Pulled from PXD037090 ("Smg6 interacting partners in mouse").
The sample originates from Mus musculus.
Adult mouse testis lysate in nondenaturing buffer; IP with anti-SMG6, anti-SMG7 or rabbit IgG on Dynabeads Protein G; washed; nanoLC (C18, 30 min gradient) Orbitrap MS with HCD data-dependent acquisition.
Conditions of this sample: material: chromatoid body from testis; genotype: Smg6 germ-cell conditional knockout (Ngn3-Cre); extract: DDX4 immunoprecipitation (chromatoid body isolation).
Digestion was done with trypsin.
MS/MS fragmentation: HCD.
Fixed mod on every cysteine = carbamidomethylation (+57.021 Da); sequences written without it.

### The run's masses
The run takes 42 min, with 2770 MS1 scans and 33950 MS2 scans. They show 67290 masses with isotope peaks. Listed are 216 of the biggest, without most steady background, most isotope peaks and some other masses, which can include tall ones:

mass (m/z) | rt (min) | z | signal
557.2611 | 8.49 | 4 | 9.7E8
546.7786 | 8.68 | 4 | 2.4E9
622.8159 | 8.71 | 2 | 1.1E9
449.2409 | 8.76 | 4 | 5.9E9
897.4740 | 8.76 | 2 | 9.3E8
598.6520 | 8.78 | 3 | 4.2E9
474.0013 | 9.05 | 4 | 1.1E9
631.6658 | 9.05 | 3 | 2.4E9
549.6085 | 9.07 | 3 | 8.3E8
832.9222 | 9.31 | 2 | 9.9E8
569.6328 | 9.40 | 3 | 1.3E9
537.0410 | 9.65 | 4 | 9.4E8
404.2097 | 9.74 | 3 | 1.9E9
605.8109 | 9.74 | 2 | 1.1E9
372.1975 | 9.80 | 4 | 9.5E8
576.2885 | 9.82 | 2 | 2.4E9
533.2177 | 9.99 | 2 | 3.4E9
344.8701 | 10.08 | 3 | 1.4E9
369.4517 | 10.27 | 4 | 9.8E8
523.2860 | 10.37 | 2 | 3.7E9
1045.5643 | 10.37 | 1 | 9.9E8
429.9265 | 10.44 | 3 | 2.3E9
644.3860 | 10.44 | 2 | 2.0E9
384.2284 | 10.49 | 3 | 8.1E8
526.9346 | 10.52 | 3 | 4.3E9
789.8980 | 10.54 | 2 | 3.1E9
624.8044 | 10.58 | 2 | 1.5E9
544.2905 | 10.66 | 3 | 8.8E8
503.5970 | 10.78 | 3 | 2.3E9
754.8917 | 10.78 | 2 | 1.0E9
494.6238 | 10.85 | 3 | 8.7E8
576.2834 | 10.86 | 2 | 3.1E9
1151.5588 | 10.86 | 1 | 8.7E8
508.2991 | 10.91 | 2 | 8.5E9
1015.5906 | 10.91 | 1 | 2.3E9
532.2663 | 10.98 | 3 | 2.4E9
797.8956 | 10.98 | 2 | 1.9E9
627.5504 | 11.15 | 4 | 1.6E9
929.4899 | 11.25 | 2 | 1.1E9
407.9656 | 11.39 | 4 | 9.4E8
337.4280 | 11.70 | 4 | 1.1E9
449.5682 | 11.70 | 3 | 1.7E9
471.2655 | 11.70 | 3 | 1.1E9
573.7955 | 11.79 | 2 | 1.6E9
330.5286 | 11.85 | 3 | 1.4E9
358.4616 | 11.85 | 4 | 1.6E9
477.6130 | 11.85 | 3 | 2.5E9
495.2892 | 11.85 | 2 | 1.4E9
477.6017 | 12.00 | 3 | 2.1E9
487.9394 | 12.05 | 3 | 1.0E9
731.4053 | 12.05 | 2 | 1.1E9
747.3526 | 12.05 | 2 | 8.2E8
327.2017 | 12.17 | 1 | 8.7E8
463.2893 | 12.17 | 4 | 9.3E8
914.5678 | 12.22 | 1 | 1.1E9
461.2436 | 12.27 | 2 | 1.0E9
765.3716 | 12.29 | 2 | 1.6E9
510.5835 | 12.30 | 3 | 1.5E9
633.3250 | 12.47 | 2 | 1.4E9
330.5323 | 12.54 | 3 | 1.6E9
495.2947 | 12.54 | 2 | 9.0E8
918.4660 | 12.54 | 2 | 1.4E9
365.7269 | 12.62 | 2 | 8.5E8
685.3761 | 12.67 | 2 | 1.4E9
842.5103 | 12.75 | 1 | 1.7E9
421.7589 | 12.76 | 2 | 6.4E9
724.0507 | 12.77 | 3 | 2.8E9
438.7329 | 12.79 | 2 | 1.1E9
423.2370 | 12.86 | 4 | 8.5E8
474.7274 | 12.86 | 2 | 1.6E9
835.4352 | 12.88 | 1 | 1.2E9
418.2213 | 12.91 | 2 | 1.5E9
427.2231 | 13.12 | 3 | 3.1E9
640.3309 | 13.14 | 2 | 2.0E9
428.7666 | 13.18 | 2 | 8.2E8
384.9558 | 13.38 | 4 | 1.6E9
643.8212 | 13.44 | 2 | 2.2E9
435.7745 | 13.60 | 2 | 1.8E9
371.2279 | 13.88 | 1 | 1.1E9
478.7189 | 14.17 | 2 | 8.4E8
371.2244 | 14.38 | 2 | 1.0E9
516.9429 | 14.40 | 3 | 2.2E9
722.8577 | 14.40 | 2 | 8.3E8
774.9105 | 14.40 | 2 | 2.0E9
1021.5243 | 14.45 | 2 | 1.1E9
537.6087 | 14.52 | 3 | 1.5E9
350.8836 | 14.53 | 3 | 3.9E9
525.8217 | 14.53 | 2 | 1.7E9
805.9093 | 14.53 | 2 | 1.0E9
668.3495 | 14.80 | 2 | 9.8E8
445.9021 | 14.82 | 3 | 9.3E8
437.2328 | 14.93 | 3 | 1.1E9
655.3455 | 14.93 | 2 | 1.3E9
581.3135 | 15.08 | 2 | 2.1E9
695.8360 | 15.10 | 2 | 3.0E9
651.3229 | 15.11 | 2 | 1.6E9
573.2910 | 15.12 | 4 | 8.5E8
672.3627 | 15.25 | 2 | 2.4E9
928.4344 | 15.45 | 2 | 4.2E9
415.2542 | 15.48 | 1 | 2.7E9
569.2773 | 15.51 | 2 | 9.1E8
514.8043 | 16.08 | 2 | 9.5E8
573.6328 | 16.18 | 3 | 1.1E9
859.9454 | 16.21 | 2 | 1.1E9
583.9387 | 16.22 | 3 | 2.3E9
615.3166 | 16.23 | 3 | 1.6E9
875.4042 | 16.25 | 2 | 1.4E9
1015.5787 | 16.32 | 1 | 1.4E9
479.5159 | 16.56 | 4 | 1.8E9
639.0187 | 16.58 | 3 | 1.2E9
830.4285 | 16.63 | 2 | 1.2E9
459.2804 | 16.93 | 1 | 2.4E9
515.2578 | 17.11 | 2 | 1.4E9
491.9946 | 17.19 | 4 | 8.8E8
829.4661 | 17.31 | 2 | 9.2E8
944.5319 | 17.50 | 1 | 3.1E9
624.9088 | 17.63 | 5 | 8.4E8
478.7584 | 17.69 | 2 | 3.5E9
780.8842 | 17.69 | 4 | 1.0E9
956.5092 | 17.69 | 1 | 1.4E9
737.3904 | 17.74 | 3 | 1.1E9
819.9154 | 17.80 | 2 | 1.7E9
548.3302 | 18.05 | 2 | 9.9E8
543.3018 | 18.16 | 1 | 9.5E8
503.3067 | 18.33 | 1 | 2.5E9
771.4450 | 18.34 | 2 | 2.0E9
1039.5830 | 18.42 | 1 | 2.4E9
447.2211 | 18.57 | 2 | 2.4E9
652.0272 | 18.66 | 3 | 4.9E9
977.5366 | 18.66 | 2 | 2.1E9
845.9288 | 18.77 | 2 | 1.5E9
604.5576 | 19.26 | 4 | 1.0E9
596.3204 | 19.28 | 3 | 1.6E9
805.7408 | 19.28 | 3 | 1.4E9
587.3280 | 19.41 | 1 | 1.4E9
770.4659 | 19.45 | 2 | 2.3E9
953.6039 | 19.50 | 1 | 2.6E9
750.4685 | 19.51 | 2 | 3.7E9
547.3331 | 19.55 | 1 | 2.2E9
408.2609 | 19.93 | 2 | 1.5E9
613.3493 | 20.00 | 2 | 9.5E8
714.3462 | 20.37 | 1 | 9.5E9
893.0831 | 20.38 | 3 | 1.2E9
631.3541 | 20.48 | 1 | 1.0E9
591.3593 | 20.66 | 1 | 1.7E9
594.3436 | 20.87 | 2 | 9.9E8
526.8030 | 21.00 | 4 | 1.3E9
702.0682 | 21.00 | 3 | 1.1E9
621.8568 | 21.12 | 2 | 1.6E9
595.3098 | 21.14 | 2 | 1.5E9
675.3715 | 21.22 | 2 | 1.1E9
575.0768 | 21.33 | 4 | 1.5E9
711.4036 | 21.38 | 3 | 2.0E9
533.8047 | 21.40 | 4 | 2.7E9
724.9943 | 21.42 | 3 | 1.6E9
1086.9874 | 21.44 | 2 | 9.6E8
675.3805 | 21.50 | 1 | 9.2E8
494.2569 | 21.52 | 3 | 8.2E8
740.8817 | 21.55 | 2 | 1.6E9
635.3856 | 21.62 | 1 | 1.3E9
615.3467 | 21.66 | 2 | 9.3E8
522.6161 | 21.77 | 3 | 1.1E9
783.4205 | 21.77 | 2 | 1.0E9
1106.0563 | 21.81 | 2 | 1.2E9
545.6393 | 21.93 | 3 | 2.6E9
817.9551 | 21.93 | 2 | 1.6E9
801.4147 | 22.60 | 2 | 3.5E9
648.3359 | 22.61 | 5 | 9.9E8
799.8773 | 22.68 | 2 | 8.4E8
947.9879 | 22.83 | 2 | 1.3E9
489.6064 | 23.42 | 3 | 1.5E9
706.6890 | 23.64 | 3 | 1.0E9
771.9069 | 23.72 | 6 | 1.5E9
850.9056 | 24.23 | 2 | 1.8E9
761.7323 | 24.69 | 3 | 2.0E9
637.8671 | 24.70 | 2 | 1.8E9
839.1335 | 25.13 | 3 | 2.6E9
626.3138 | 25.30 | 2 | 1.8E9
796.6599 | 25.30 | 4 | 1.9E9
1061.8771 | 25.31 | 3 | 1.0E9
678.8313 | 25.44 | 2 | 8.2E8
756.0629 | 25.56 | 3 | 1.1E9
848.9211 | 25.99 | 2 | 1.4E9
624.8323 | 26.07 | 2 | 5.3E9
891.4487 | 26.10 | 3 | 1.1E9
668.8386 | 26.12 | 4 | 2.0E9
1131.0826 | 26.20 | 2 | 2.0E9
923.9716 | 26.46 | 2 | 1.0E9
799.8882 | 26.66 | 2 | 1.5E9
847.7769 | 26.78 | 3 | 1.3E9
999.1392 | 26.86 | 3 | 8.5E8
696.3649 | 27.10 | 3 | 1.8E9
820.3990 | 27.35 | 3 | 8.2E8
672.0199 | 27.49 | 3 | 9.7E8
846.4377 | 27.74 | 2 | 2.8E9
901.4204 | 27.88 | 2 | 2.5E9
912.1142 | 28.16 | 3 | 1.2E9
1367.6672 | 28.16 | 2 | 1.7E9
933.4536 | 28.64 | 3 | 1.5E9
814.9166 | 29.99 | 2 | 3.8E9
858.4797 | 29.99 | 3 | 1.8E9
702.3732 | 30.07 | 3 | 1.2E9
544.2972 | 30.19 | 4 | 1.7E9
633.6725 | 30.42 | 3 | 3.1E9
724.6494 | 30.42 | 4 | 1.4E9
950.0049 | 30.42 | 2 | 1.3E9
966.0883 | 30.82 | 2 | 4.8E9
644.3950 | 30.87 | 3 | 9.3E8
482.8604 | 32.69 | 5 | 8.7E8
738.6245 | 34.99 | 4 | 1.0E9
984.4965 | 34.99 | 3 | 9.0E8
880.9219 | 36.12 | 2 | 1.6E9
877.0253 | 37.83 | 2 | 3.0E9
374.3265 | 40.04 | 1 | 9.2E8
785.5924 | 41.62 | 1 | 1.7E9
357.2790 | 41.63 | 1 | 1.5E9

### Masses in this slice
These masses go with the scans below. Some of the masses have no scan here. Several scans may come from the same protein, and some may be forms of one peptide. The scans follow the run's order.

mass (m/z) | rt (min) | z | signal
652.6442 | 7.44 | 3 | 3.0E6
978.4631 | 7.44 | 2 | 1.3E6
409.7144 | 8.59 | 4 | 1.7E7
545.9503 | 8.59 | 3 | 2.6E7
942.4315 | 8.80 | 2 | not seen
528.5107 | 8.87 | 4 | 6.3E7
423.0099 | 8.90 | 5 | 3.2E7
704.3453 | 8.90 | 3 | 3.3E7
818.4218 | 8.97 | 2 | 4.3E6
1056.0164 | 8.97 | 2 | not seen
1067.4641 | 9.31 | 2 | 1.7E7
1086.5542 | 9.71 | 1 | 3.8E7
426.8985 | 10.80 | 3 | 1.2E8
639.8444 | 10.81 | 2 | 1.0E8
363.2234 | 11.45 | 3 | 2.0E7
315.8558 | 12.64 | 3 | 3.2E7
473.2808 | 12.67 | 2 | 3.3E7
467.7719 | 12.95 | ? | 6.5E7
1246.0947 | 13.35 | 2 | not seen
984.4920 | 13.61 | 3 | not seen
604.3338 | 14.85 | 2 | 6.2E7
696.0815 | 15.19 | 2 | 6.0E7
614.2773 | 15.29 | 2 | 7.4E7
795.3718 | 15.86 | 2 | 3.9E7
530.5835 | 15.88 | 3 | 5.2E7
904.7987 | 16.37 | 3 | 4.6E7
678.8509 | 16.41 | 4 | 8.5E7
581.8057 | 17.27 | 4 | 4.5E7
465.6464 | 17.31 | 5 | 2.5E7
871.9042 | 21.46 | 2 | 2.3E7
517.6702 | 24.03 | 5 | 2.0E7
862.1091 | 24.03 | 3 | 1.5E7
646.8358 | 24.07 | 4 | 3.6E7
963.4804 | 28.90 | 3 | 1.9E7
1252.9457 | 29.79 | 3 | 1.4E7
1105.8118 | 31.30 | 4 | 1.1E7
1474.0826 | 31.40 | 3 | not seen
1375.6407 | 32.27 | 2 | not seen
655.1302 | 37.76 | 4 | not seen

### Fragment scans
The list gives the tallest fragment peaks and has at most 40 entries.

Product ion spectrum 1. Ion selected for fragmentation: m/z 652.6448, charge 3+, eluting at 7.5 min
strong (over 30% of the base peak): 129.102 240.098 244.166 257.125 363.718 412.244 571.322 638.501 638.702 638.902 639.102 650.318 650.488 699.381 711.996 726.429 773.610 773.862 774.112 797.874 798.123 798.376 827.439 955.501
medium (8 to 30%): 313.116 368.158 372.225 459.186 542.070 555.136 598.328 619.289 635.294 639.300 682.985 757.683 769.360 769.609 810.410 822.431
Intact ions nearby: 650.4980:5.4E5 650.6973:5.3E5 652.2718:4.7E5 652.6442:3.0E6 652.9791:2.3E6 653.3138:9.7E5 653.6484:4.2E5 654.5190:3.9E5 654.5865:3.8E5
Leading candidate: DSQQSAQQQQQQAQQPK, 90%
Protein: Cyclin-K (Ccnk, O88874)
Peaks accounted for:
y1-H2O: 129.102
y2: 244.166
b3-H2O: 313.116
y3: 372.225
b4: 459.186
y5: 571.322
y6: 699.381
y7-NH3: 810.410
y7: 827.439
y8: 955.501

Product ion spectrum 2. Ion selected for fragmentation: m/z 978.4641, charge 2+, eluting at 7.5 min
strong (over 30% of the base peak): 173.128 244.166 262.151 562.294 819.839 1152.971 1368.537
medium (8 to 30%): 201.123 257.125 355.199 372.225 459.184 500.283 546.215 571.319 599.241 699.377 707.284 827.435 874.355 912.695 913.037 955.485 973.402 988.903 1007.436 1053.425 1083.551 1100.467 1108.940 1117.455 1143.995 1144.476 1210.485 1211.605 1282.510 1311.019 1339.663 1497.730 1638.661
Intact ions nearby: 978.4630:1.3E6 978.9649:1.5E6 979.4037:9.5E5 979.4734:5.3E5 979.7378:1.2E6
The same neutral mass as scan 1, in a different charge state and at about the same time. Recurring here: that scan's b4, y2, y3, y5, y6, y7 and y8.
Leading candidate: DSQQSAQQQQQQAQQPK, 99%
Protein: Cyclin-K (Ccnk, O88874)
Peaks accounted for:
y2: 244.166
y3-NH3: 355.199
y3: 372.225
b4: 459.184
y4: 500.283
b5: 546.215
y5: 571.319
b6-H2O: 599.241
y6: 699.377
y7: 827.435
y8: 955.485
y9: 1083.551
y10: 1211.605
y11: 1339.663
y13: 1497.730

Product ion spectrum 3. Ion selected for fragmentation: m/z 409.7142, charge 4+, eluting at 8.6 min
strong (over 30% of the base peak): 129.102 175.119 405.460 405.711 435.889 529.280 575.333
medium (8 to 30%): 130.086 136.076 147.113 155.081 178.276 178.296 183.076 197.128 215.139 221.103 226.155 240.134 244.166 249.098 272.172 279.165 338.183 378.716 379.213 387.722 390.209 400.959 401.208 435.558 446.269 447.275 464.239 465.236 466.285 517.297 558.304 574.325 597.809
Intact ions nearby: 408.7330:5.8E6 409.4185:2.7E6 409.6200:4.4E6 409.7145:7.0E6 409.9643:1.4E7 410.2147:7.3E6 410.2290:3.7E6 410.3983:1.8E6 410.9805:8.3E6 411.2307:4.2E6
Leading candidate: EAIQHPADEKLQEK, 90%
Protein: CYFIP-related Rac1 interactor B (Cyrib, Q921M7)
Peaks accounted for:
y1-H2O: 129.102
y1-NH3: 130.086
y1: 147.113
b2-H2O: 183.076
y6-H2O^2: 378.716
y6-NH3^2: 379.213
y6^2: 387.722
prec-NH3^4: 405.460
prec-NH3^4+i: 405.711
y4: 517.297
y9^2: 529.280
y10^2: 597.809

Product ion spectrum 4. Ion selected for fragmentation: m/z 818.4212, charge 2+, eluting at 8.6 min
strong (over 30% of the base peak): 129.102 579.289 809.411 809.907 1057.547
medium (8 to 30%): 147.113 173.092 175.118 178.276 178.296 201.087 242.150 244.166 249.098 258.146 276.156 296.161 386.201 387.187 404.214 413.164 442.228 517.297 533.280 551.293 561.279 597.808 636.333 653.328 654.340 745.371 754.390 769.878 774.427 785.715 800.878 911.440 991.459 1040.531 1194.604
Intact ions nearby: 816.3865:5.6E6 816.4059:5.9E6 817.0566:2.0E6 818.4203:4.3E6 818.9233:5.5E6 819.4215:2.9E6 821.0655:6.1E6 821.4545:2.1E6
Same neutral mass as scan 3, at another charge and at about the same time. Shared peaks include scan 3's y1, y4 and y10^2.
Leading candidate: EAIQHPADEKLQEK, 99%
Protein: CYFIP-related Rac1 interactor B (Cyrib, Q921M7)
Peaks accounted for:
y1-H2O: 129.102
y1: 147.113
a2: 173.092
b2: 201.087
int IQ: 242.150
y2-H2O: 258.146
y2: 276.156
b3-H2O: 296.161
y3-H2O: 386.201
y3-NH3: 387.187
y3: 404.214
int PADE: 413.164
b4: 442.228
y4: 517.297
a5: 551.293
b5-H2O: 561.279
b5: 579.289
y10^2: 597.808
y11-NH3^2: 653.328
b13^2: 745.371
y6: 774.427
prec-H2O^2: 809.411
prec-NH3^2: 809.907
b9: 991.459
y9-NH3: 1040.531
y9: 1057.547
y10: 1194.604

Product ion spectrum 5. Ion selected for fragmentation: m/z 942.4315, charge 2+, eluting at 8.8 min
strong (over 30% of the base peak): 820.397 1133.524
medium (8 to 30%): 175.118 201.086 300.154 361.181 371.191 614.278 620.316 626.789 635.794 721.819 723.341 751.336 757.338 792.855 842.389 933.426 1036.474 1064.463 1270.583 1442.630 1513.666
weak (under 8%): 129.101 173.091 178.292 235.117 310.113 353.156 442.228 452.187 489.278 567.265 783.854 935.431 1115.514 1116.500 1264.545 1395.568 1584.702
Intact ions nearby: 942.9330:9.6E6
Leading candidate: AEVAAGDHPTDAEMKGER, 99%
Protein: Peptidyl-prolyl cis-trans isomerase FKBP4 (Fkbp4, P30416)
Peaks accounted for:
a2: 173.091
y1: 175.118
b2: 201.086
int HP: 235.117
b3: 300.154
int GDH: 310.113
y3: 361.181
b4: 371.191
b5: 442.228
y4: 489.278
y10^2: 567.265
b7: 614.278
y5: 620.316
y11-H2O^2: 626.789
y11^2: 635.794
y13^2: 721.819
a8: 723.341
b8: 751.336
y14^2: 757.338
y15-H2O^2: 783.854
y15^2: 792.855
y7: 820.397
y16^2: 842.389
prec-H2O^2: 933.426
y8: 935.431
y9: 1036.474
b11: 1064.463
y10-H2O: 1115.514
y10-NH3: 1116.500
y10: 1133.524
b13: 1264.545
y11: 1270.583
y13: 1442.630
y14: 1513.666
y15: 1584.702

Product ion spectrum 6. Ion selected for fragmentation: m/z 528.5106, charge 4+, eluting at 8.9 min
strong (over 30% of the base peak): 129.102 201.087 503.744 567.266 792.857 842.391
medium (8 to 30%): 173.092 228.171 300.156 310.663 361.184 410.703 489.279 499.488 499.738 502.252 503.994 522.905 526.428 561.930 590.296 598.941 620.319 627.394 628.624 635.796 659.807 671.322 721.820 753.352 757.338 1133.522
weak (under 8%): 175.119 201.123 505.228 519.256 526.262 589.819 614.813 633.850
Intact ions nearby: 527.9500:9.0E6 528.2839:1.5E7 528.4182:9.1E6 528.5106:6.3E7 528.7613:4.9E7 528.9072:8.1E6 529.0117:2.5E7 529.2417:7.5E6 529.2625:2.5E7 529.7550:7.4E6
Against scan 5, this peptide measures about 227.16 Da heavier. Shared peaks include that scan's y5, y10, y10^2, y11^2, y13^2, y14^2, y15^2 and y16^2.
Leading candidate: VKAEVAAGDHPTDAEMKGER, 99%
Protein: Peptidyl-prolyl cis-trans isomerase FKBP4 (Fkbp4, P30416)
Peaks accounted for:
int AE-CO: 173.092
y1: 175.119
int AE: 201.087
b2: 228.171
int AEV: 300.156
y5^2: 310.663
y3: 361.184
y7^2: 410.703
y4: 489.279
y19^4: 503.744
y19^4+i: 503.994
y14^3: 505.228
y16^3: 561.930
y10^2: 567.266
y5: 620.319
y18^3: 628.624
y11^2: 635.796
y19^3: 671.322
y13^2: 721.820
y14^2: 757.338
y15^2: 792.857
y16^2: 842.391
y10: 1133.522

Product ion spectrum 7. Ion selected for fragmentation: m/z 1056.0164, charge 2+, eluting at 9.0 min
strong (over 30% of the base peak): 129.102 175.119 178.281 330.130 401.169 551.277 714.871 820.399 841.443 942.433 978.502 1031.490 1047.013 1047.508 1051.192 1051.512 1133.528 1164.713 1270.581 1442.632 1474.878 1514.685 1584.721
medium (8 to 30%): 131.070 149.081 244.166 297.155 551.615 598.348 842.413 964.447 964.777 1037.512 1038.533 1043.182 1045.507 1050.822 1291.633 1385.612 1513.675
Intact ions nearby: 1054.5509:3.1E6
Compared with scan 5, this peptide measures about 227.17 Da heavier. Recurring here: scan 5's y1, y7, y10, y11, y13, y14 and y15. Moved by the same mass: that scan's b7 to 841.443 (b9 here), b8 to 978.502 (b10 here), b11 to 1291.633 (b13 here).
Leading candidate: VKAEVAAGDHPTDAEMKGER, 90%
Protein: Peptidyl-prolyl cis-trans isomerase FKBP4 (Fkbp4, P30416)
Peaks accounted for:
y1: 175.119
y7: 820.399
b9: 841.443
y18^2: 942.433
b10: 978.502
prec-H2O^2: 1047.013
prec-NH3^2: 1047.508
y10: 1133.528
y11: 1270.581
b13: 1291.633
y12: 1385.612
y13: 1442.632
y14: 1513.675
y14+i: 1514.685
y15: 1584.721

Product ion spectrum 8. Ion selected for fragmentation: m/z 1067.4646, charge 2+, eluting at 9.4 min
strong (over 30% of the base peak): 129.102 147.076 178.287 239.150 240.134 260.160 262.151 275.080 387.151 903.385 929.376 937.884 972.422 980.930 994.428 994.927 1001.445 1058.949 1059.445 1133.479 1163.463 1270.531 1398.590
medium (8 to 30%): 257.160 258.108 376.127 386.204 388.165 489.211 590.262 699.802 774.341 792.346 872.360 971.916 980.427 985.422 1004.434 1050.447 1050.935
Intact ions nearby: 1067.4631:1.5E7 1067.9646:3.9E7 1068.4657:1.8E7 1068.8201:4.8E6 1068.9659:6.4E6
Leading candidate: KQEEQMETEHQTTCNLQ, 99%
Protein: Isoform 2 of PC4 and SFRS1-interacting protein (Psip1, Q99JF8-2)
Peaks accounted for:
y1: 147.076
b2-H2O: 239.150
b2-NH3: 240.134
b2: 257.160
int QE: 258.108
y2: 260.160
int CN: 275.080
int TCN: 376.127
b3: 386.204
int QEE: 387.151
int CNL: 388.165
int TCNL: 489.211
b11^2: 699.802
b6: 774.341
b7: 903.385
b15-NH3^2: 929.376
b15^2: 937.884
b16-H2O^2: 985.422
b16^2: 994.428
b16^2+i: 994.927
y8: 1001.445
b8: 1004.434
prec-NH3^2: 1058.949
prec-NH3^2+i: 1059.445
b9: 1133.479
b10: 1270.531
b11: 1398.590

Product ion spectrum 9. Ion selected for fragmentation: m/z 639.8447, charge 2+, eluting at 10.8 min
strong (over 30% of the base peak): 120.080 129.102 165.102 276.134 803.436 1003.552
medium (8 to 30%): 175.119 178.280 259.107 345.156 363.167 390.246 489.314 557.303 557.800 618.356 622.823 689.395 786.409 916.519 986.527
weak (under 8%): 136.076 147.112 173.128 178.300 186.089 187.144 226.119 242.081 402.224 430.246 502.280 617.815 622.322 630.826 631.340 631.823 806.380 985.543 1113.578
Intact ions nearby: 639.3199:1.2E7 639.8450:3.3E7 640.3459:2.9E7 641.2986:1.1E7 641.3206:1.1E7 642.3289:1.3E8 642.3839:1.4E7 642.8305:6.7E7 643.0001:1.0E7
Leading candidate: FQSLNAEVSKR, 99%
Protein: Leukocyte elastase inhibitor A (Serpinb1a, Q9D154)
Peaks accounted for:
imm. F: 120.080
y1: 175.119
int NA: 186.089
b2-NH3: 259.107
b2: 276.134
b3-H2O: 345.156
b3: 363.167
y3: 390.246
y7^2: 402.224
y4: 489.314
y9^2: 502.280
y10-H2O^2: 557.303
y10-NH3^2: 557.800
y5: 618.356
y6: 689.395
y7-NH3: 786.409
y7: 803.436
y8: 916.519
y9-H2O: 985.543
y9-NH3: 986.527
y9: 1003.552

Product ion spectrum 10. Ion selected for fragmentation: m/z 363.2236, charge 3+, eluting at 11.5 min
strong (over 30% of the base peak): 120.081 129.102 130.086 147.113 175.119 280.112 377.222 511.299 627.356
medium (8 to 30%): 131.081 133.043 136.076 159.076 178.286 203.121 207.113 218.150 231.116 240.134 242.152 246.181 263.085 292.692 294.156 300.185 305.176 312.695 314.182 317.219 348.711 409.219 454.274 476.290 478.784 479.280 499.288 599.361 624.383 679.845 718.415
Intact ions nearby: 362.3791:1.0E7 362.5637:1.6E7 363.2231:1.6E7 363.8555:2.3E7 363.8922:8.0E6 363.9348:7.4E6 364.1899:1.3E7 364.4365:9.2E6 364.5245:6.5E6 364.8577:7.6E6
Leading candidate: LQKELVMVK, 99%
Protein: DNA ligase 3 (Lig3, P97386)
Peaks accounted for:
y1-H2O: 129.102
y1-NH3: 130.086
y1: 147.113
b2: 242.152
y2: 246.181
y3: 377.222
y4: 476.290
y8-H2O^2: 478.784
y8-NH3^2: 479.280
b4: 499.288
y6: 718.415

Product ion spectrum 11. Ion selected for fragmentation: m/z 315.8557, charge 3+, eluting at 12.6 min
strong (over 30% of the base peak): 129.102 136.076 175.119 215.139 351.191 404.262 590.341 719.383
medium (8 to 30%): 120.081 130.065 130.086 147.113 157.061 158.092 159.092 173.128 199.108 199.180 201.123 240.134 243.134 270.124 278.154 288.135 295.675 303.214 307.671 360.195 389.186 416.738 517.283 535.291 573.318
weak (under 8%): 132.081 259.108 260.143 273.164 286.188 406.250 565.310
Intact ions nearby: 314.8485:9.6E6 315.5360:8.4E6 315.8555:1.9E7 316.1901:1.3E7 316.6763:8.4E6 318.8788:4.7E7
Leading candidate: LLEWTKR, 99%
Protein: Leukocyte elastase inhibitor A (Serpinb1a, Q9D154)
Peaks accounted for:
y1-NH3: 158.092
imm. W: 159.092
y1: 175.119
a2: 199.180
int LE-CO: 215.139
int LE: 243.134
int WT-H2O: 270.124
y2-NH3: 286.188
int WT: 288.135
y4^2: 295.675
y2: 303.214
y5-H2O^2: 351.191
y5^2: 360.195
y3: 404.262
y6^2: 416.738
y4-NH3: 573.318
y4: 590.341
y5: 719.383

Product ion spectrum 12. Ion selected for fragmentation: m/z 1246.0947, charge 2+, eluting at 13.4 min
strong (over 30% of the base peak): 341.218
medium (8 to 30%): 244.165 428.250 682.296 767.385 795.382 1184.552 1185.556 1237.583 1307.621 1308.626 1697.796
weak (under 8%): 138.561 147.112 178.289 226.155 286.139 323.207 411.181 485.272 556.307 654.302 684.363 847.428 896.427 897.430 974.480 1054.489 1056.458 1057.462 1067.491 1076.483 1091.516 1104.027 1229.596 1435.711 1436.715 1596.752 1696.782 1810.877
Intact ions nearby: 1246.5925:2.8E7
Leading candidate: VGEVCHITCKPEYAYGAAGSPPK, 99%
Protein: Peptidyl-prolyl cis-trans isomerase FKBP4 (Fkbp4, P30416)
Peaks accounted for:
y1: 147.112
y2-H2O: 226.155
y2: 244.165
b3: 286.139
y3-H2O: 323.207
y3: 341.218
int CHI: 411.181
y4: 428.250
y5: 485.272
y6: 556.307
a6: 654.302
b6: 682.296
y8: 684.363
a7: 767.385
b7: 795.382
y9: 847.428
b8: 896.427
b8+i: 897.430
b9: 1056.458
b9+i: 1057.462
b10: 1184.552
b10+i: 1185.556
prec-NH3^2: 1237.583
y13: 1307.621
y13+i: 1308.626
y14: 1435.711
y14+i: 1436.715
y16: 1696.782

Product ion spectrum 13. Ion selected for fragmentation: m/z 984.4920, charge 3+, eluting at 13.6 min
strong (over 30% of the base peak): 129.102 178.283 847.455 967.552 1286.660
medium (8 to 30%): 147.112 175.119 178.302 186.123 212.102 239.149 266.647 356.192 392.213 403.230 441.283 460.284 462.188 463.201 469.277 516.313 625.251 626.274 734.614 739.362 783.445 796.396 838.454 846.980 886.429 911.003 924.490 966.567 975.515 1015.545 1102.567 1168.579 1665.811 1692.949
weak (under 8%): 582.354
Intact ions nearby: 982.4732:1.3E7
Leading candidate: KFSGFSAAKPNNSEQAPSSPAPGTSLSASK selected as M+1, 90%
Protein: DNA ligase 3 (Lig3, P97386)
Peaks accounted for:
y1-H2O: 129.102
y1: 147.112
y4: 392.213
b8: 796.396
y9: 847.455
b9: 924.490
y11: 1015.545
y12: 1102.567
y14: 1286.660

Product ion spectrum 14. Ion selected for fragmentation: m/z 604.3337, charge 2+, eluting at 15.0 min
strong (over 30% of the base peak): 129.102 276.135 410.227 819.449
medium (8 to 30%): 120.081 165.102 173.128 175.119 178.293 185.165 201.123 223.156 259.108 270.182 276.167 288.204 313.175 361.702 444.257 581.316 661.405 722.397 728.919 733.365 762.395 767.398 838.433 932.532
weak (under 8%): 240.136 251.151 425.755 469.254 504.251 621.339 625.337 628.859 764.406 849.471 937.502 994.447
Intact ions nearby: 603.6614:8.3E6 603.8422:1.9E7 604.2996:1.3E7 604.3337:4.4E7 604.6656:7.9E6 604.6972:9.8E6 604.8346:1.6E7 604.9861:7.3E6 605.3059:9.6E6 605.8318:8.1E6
Leading candidate: FQIPPHAELR, 99%
Protein: Peptidyl-prolyl cis-trans isomerase FKBP4 (Fkbp4, P30416)
Peaks accounted for:
imm. F: 120.081
y1: 175.119
b2-NH3: 259.108
b2: 276.135
y2: 288.204
y5^2: 313.175
y6^2: 361.702
y7^2: 410.227
y5: 625.337
y6: 722.397
y7: 819.449
y8: 932.532

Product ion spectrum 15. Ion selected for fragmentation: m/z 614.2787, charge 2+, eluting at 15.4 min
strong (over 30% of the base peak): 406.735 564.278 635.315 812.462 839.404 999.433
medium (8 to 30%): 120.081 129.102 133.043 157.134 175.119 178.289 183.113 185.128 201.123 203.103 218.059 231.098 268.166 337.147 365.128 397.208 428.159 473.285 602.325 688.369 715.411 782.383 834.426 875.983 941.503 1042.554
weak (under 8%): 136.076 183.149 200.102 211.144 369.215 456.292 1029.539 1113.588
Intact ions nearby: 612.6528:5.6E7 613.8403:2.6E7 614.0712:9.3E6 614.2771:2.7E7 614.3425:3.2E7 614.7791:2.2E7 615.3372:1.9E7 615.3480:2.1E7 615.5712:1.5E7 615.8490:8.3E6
Leading candidate: EVCGFAPYER, 99%
Protein: Large ribosomal subunit protein eL36 (Rpl36, P47964)
Peaks accounted for:
imm. F: 120.081
imm. C(cam): 133.043
imm. Y: 136.076
y1: 175.119
a2: 201.123
int CGF: 365.128
b4-H2O: 428.159
y4: 564.278
y5: 635.315
y6: 782.383
y7: 839.404
y8: 999.433
Further peaks fit a co-eluting peptide: LATEPLEQAVR, charge 2, m/z 613.84; its peaks: b2 185.128, y4 473.285, y5 602.325, y6 715.411, y7 812.462, y8 941.503, y9 1042.554, y10 1113.588

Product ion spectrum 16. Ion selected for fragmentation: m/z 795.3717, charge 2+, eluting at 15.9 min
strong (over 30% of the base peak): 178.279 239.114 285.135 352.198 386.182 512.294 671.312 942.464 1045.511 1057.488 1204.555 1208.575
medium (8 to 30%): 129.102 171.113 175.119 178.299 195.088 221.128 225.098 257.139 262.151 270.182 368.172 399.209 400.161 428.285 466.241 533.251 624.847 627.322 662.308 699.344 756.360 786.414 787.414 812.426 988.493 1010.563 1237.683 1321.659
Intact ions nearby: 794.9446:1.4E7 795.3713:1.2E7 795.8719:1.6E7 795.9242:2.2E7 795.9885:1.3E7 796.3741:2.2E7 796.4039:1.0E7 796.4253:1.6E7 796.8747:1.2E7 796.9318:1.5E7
Leading candidate: TFHFDSVEDIHSR, 99%
Protein: Leukocyte elastase inhibitor A (Serpinb1a, Q9D154)
Peaks accounted for:
y1: 175.119
a2: 221.128
int HS: 225.098
int FH-CO: 257.139
y2: 262.151
int FH: 285.135
b3-H2O: 368.172
b3: 386.182
y3: 399.209
int HFD: 400.161
y4: 512.294
b4: 533.251
y5: 627.322
y11-H2O^2: 662.308
y11^2: 671.312
y6: 756.360
y8: 942.464
y9: 1057.488
y10: 1204.555

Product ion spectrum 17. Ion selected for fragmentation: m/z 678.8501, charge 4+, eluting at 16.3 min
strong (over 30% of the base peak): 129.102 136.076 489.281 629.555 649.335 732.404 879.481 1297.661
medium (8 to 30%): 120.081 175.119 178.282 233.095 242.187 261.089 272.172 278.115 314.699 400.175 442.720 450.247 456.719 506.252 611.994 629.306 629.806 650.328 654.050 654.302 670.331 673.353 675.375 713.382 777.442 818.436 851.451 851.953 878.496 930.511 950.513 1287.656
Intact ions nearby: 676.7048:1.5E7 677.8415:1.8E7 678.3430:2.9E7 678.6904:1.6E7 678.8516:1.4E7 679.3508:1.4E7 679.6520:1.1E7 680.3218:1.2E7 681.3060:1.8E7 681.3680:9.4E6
Leading candidate: MEKGEHSIVYLKPSYAFGSVGKER, 99%
Protein: Peptidyl-prolyl cis-trans isomerase FKBP4 (Fkbp4, P30416)
Peaks accounted for:
imm. F: 120.081
imm. Y: 136.076
y1: 175.119
a2: 233.095
int LK: 242.187
b2: 261.089
b7^2: 400.175
b8^2: 456.719
y4: 489.281
b9^2: 506.252
y12^2: 649.335
y6: 675.375
y13^2: 713.382
y7: 732.404
y15^2: 851.451
y15^2+i: 851.953
y8: 879.481
y9: 950.513
b11: 1287.656
y12: 1297.661

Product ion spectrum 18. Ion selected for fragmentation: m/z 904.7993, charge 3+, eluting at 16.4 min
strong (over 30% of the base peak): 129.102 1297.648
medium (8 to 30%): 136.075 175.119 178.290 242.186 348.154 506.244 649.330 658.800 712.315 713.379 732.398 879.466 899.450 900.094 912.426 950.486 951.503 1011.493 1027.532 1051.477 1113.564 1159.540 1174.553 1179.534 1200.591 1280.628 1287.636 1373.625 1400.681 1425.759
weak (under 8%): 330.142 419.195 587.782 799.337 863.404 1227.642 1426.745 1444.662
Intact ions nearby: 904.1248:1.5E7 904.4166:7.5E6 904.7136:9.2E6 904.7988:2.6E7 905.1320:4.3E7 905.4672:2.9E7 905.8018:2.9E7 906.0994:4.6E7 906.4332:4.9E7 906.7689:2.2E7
Same neutral mass as scan 17, in a different charge state and at about the same time. The peaks in common include that scan's b9^2, b11, y1, y7, y8, y12, y12^2 and y13^2.
Leading candidate: MEKGEHSIVYLKPSYAFGSVGKER, 99%
Protein: Peptidyl-prolyl cis-trans isomerase FKBP4 (Fkbp4, P30416)
Peaks accounted for:
imm. Y: 136.075
y1: 175.119
int LK: 242.186
int PSY-H2O: 330.142
int PSY: 348.154
int PSYA: 419.195
b9^2: 506.244
b10^2: 587.782
y12^2: 649.330
b6: 712.315
y13^2: 713.379
y7: 732.398
b7: 799.337
y8: 879.466
b8: 912.426
b9: 1011.493
y10: 1113.564
b10: 1174.553
y11: 1200.591
y12-NH3: 1280.628
b11: 1287.636
y12: 1297.648
y13: 1425.759

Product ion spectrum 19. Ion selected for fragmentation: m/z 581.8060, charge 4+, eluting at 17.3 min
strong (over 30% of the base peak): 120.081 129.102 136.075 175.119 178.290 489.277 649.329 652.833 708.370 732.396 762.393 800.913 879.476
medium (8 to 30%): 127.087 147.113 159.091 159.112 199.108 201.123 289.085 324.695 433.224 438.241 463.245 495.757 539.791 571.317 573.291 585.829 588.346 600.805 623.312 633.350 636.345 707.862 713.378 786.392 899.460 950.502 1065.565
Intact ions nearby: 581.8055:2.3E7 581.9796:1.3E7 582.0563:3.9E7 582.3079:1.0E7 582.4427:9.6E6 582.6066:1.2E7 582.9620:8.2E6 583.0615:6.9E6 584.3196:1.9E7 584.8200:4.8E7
Against scan 17, this peptide measures about 388.18 Da lighter. Shared peaks include scan 17's y1, y4, y7, y8, y9, y12^2 and y13^2. Shifted by that mass: that scan's b11 to 899.460 (b8 here).
Leading candidate: GEHSIVYLKPSYAFGSVGKER, 99%
Protein: Peptidyl-prolyl cis-trans isomerase FKBP4 (Fkbp4, P30416)
Peaks accounted for:
imm. F: 120.081
imm. Y: 136.075
y1: 175.119
int SI: 201.123
y12^3: 433.224
y4: 489.277
y5-NH3: 571.317
y5: 588.346
y11^2: 600.805
b6: 623.312
y12^2: 649.329
y13^2: 713.378
y7: 732.396
y8: 879.476
b8: 899.460
y9: 950.502

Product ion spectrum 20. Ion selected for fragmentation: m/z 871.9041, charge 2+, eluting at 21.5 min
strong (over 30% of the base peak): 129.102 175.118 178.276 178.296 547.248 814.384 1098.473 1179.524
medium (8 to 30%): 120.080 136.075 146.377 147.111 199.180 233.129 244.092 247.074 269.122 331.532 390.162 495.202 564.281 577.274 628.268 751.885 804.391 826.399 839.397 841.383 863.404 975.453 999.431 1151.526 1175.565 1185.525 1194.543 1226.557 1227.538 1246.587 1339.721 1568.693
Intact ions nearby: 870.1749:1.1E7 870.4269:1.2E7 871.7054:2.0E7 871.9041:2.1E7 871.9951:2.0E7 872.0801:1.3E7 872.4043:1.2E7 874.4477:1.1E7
Compared with scan 15, this peptide measures about 515.25 Da heavier. The peaks in common include scan 15's y1, y4, y7 and y8.
Leading candidate: DMIREVCGFAPYER, 99%
Protein: Large ribosomal subunit protein eL36 (Rpl36, P47964)
Peaks accounted for:
imm. F: 120.080
imm. Y: 136.075
y1: 175.118
b2: 247.074
int PYE: 390.162
y4-NH3: 547.248
y4: 564.281
b5-NH3: 628.268
y13^2: 814.384
y7: 839.397
y8: 999.431
a10: 1151.526
b10: 1179.524
y10: 1227.538
b13: 1568.693

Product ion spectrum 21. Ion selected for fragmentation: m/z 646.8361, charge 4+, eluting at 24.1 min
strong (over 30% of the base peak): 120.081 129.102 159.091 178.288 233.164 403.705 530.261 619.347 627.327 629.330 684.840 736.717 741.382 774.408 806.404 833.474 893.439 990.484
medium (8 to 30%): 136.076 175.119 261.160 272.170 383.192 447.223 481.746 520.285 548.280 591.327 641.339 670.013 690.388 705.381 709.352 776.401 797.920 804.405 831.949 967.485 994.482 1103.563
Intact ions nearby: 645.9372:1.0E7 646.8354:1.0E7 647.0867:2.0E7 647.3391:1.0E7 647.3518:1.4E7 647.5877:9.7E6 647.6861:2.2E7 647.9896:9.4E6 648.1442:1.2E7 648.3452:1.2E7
Leading candidate: VFVHYTGWLLDGTKFDSSLDRK, 90%
Protein: Peptidyl-prolyl cis-trans isomerase FKBP4 (Fkbp4, P30416)
Peaks accounted for:
imm. F: 120.081
y1-H2O: 129.102
imm. Y: 136.076
imm. W: 159.091
y11^2: 627.327
y12^2: 684.840
y6: 705.381
y13^2: 741.382
y14^2: 797.920
b7: 804.405
y8: 967.485
b8: 990.484
b9: 1103.563

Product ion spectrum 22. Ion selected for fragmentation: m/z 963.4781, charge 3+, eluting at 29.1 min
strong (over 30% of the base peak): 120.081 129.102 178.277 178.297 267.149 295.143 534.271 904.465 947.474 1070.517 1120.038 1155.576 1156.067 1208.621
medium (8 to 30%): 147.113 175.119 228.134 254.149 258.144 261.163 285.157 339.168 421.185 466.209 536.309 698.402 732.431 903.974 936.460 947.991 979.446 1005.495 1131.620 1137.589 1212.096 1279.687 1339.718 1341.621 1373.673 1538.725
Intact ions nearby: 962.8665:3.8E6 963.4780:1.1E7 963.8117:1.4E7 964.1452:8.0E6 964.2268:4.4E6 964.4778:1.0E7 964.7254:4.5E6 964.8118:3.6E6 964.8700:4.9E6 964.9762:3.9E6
Leading candidate: FFGNLAVMDSPQQICERYPVFLEK, 90%
Protein: 26S proteasome non-ATPase regulatory subunit 5 (Psmd5, Q8BJY1)
Peaks accounted for:
imm. F: 120.081
y1-H2O: 129.102
y1: 147.113
int NL: 228.134
y2-H2O: 258.144
a2: 267.149
int GNL: 285.157
b2: 295.143
b4: 466.209
y4: 536.309
y6: 732.431
y14^2: 903.974
y15^2: 947.474
y17^2: 1070.517
y18^2: 1120.038
y19^2: 1155.576
y20^2: 1212.096

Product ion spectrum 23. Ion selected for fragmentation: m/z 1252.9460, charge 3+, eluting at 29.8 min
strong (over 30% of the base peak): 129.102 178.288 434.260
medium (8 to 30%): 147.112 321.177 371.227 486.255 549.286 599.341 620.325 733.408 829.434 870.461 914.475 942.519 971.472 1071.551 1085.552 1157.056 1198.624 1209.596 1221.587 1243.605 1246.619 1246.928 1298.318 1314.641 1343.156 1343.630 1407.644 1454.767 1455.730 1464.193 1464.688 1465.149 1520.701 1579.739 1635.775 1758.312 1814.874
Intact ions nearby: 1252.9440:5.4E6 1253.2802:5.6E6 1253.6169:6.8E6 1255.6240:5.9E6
Leading candidate: KIEDLTELEGWEELEDNEKEQISQHIADLSSK selected as M+1, 99%
Protein: DNA ligase 3 (Lig3, P97386)
Peaks accounted for:
y1-H2O: 129.102
y1: 147.112
y3: 321.177
b3: 371.227
y4: 434.260
b4: 486.255
y5: 549.286
b5: 599.341
y6: 620.325
y7: 733.408
b7: 829.434
y8: 870.461
b8: 942.519
y17^2: 971.472
b9: 1071.551
y10: 1085.552
y20^2: 1157.056
y11: 1198.624
y21^2: 1221.587
prec-H2O^3: 1246.619
prec-NH3^3: 1246.928
b11: 1314.641
y23^2: 1343.156
y24^2: 1407.644
y13: 1455.730
y25^2: 1464.193
y25^2+i: 1464.688
y28^2: 1635.775
b15: 1814.874

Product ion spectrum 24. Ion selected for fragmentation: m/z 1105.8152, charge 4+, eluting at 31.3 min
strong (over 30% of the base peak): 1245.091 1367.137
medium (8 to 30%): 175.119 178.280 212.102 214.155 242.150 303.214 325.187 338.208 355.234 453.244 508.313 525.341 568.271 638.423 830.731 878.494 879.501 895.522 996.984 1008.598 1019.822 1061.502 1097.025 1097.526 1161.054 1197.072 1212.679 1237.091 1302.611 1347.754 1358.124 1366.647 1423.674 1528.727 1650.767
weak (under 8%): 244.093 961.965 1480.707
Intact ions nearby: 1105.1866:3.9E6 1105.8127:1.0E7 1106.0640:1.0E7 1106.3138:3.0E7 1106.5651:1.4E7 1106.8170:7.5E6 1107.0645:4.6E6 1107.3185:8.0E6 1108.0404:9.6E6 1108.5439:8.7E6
Leading candidate: QILLGIQELLNEPNIQDPAQAEAYTIYCQNRVEYEKR, 90%
Protein: SUMO-conjugating enzyme UBC9 (Ube2i, P63280)
Peaks accounted for:
y1: 175.119
int PN: 212.102
a2: 214.155
b2: 242.150
int NE: 244.093
y2: 303.214
int PNI: 325.187
b3-NH3: 338.208
b3: 355.234
int PNIQ: 453.244
b5-NH3: 508.313
b5: 525.341
int PNIQD: 568.271
b6: 638.423
b8-NH3: 878.494
b8-NH3+i: 879.501
b8: 895.522
y15^2: 996.984
y16^2: 1061.502
y17^2: 1097.025
y17^2+i: 1097.526
y18^2: 1161.054
y20^2: 1245.091
y21^2: 1302.611
b12-NH3: 1347.754
y22-NH3^2: 1358.124
y22^2: 1366.647
y22^2+i: 1367.137
y25^2: 1528.727

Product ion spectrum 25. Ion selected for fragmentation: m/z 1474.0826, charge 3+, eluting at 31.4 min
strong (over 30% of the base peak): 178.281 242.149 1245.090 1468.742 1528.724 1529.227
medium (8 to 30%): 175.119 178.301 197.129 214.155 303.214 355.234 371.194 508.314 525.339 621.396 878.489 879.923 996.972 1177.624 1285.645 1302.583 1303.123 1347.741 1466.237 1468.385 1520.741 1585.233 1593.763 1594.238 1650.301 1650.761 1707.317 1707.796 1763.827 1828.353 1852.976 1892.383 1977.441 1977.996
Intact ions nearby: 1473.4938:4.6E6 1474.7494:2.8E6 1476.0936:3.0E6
The same neutral mass as scan 24, in a different charge state and at about the same time. Recurring here: scan 24's b2, b3, b5, y1, y2, y15^2, y20^2 and y25^2.
Leading candidate: QILLGIQELLNEPNIQDPAQAEAYTIYCQNRVEYEKR, 90%
Protein: SUMO-conjugating enzyme UBC9 (Ube2i, P63280)
Peaks accounted for:
y1: 175.119
a2: 214.155
b2: 242.149
y2: 303.214
b3: 355.234
int IQE: 371.194
b5-NH3: 508.314
b5: 525.339
b6-NH3: 621.396
b8-NH3: 878.489
y13^2: 879.923
y15^2: 996.972
y20^2: 1245.090
b12-NH3: 1347.741
prec-NH3^3: 1468.385
y25^2: 1528.724
y25^2+i: 1529.227

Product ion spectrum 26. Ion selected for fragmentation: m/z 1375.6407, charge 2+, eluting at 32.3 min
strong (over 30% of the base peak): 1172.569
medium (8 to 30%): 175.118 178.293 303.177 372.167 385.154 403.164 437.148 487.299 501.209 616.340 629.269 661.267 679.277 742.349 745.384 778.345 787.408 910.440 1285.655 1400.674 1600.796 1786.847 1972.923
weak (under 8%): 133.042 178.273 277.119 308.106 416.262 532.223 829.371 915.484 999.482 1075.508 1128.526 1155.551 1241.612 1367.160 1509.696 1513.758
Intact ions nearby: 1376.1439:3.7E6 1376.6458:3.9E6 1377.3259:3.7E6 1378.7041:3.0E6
Leading candidate: ELCFEVGEGESLDLPCGLEEAIQR, 99%
Protein: Peptidyl-prolyl cis-trans isomerase FKBP4 (Fkbp4, P30416)
Peaks accounted for:
imm. C(cam): 133.042
y1: 175.118
int FE: 277.119
y2: 303.177
int CF: 308.106
b3-H2O: 385.154
b3: 403.164
y3: 416.262
int CFE: 437.148
y4: 487.299
b4-H2O: 532.223
y5: 616.340
b5-H2O: 661.267
b5: 679.277
y6: 745.384
b6: 778.345
y8: 915.484
y9: 1075.508
y10-NH3: 1155.551
y10: 1172.569
y11: 1285.655
y12: 1400.674
y13: 1513.758
y14: 1600.796
y16: 1786.847
y18: 1972.923

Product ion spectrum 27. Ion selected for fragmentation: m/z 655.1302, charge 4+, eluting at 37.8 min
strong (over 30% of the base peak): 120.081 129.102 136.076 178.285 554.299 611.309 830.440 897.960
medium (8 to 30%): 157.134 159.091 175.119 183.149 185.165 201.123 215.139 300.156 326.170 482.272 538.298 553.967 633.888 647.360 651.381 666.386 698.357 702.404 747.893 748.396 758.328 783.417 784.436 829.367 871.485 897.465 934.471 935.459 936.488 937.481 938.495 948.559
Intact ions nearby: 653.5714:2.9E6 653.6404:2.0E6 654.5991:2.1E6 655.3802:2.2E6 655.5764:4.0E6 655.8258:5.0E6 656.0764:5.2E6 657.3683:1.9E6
Leading candidate: KVPALKDGDFVLAESVAILLYLSR, 60%
Protein: Glutathione S-transferase theta-3 (Gstt3, Q99L20), if the peptide is right
Peaks accounted for:
imm. F: 120.081
imm. Y: 136.076
y1: 175.119
y4: 538.298
y5: 651.381

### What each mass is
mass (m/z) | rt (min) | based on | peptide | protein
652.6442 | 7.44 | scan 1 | DSQQSAQQQQQQAQQPK | Ccnk
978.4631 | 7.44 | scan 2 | DSQQSAQQQQQQAQQPK | Ccnk
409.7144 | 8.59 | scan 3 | EAIQHPADEKLQEK | Cyrib
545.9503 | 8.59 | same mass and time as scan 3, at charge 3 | EAIQHPADEKLQEK | Cyrib
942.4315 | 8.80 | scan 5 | AEVAAGDHPTDAEMKGER | Fkbp4
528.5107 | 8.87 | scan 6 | VKAEVAAGDHPTDAEMKGER | Fkbp4
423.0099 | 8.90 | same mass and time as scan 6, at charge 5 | VKAEVAAGDHPTDAEMKGER | Fkbp4
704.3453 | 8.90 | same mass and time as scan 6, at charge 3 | VKAEVAAGDHPTDAEMKGER | Fkbp4
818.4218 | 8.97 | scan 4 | EAIQHPADEKLQEK | Cyrib
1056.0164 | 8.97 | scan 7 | VKAEVAAGDHPTDAEMKGER | Fkbp4
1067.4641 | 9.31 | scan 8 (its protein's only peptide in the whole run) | KQEEQMETEHQTTCNLQ | Psip1 (rests on one peptide)
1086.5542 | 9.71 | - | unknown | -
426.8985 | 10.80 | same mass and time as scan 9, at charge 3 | FQSLNAEVSKR | Serpinb1a
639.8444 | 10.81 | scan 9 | FQSLNAEVSKR | Serpinb1a
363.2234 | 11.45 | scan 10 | LQKELVMVK | Lig3
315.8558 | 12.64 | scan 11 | LLEWTKR | Serpinb1a
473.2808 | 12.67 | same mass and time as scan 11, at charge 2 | LLEWTKR | Serpinb1a
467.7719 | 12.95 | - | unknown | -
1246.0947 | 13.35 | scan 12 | VGEVCHITCKPEYAYGAAGSPPK | Fkbp4
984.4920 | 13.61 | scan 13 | KFSGFSAAKPNNSEQAPSSPAPGTSLSASK selected as M+1 | Lig3
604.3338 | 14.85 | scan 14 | FQIPPHAELR | Fkbp4
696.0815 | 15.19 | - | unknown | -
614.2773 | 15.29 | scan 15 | EVCGFAPYER | Rpl36
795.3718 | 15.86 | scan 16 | TFHFDSVEDIHSR | Serpinb1a
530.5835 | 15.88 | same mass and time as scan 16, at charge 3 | TFHFDSVEDIHSR | Serpinb1a
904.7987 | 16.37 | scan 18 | MEKGEHSIVYLKPSYAFGSVGKER | Fkbp4
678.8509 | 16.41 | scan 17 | MEKGEHSIVYLKPSYAFGSVGKER | Fkbp4
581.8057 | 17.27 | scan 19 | GEHSIVYLKPSYAFGSVGKER | Fkbp4
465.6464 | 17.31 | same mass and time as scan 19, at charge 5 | GEHSIVYLKPSYAFGSVGKER | Fkbp4
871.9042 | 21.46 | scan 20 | DMIREVCGFAPYER | Rpl36
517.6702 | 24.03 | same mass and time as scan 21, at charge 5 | VFVHYTGWLLDGTKFDSSLDRK | Fkbp4
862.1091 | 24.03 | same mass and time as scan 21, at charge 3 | VFVHYTGWLLDGTKFDSSLDRK | Fkbp4
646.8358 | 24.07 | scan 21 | VFVHYTGWLLDGTKFDSSLDRK | Fkbp4
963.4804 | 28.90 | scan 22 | FFGNLAVMDSPQQICERYPVFLEK | Psmd5
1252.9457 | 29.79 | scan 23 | KIEDLTELEGWEELEDNEKEQISQHIADLSSK selected as M+1 | Lig3
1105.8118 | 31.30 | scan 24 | QILLGIQELLNEPNIQDPAQAEAYTIYCQNRVEYEKR | Ube2i
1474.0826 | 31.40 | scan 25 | QILLGIQELLNEPNIQDPAQAEAYTIYCQNRVEYEKR | Ube2i
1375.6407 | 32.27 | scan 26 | ELCFEVGEGESLDLPCGLEEAIQR | Fkbp4
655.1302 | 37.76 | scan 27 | KVPALKDGDFVLAESVAILLYLSR (uncertain) | Gstt3, if the peptide is right

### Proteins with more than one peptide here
- Scans 5, 6, 7, 12, 14, 17, 18, 19, 21 and 26: 8 peptides of Peptidyl-prolyl cis-trans isomerase FKBP4 (Fkbp4, P30416). These scans cover residues 53-74, 99-121, 187-244 and 425-444 of its 458 residues.
- Scans 9, 11 and 16: 3 peptides of Leukocyte elastase inhibitor A (Serpinb1a, Q9D154). These scans cover residues 57-80 and 255-261 of its 379 residues.
- Scans 10, 13 and 23: 3 peptides of DNA ligase 3 (Lig3, P97386). These scans cover residues 157-188, 226-255 and 746-754 of its 1015 residues.
- Scans 15 and 20: 2 peptides of Large ribosomal subunit protein eL36 (Rpl36, P47964). These scans cover residues 42-55 of its 105 residues.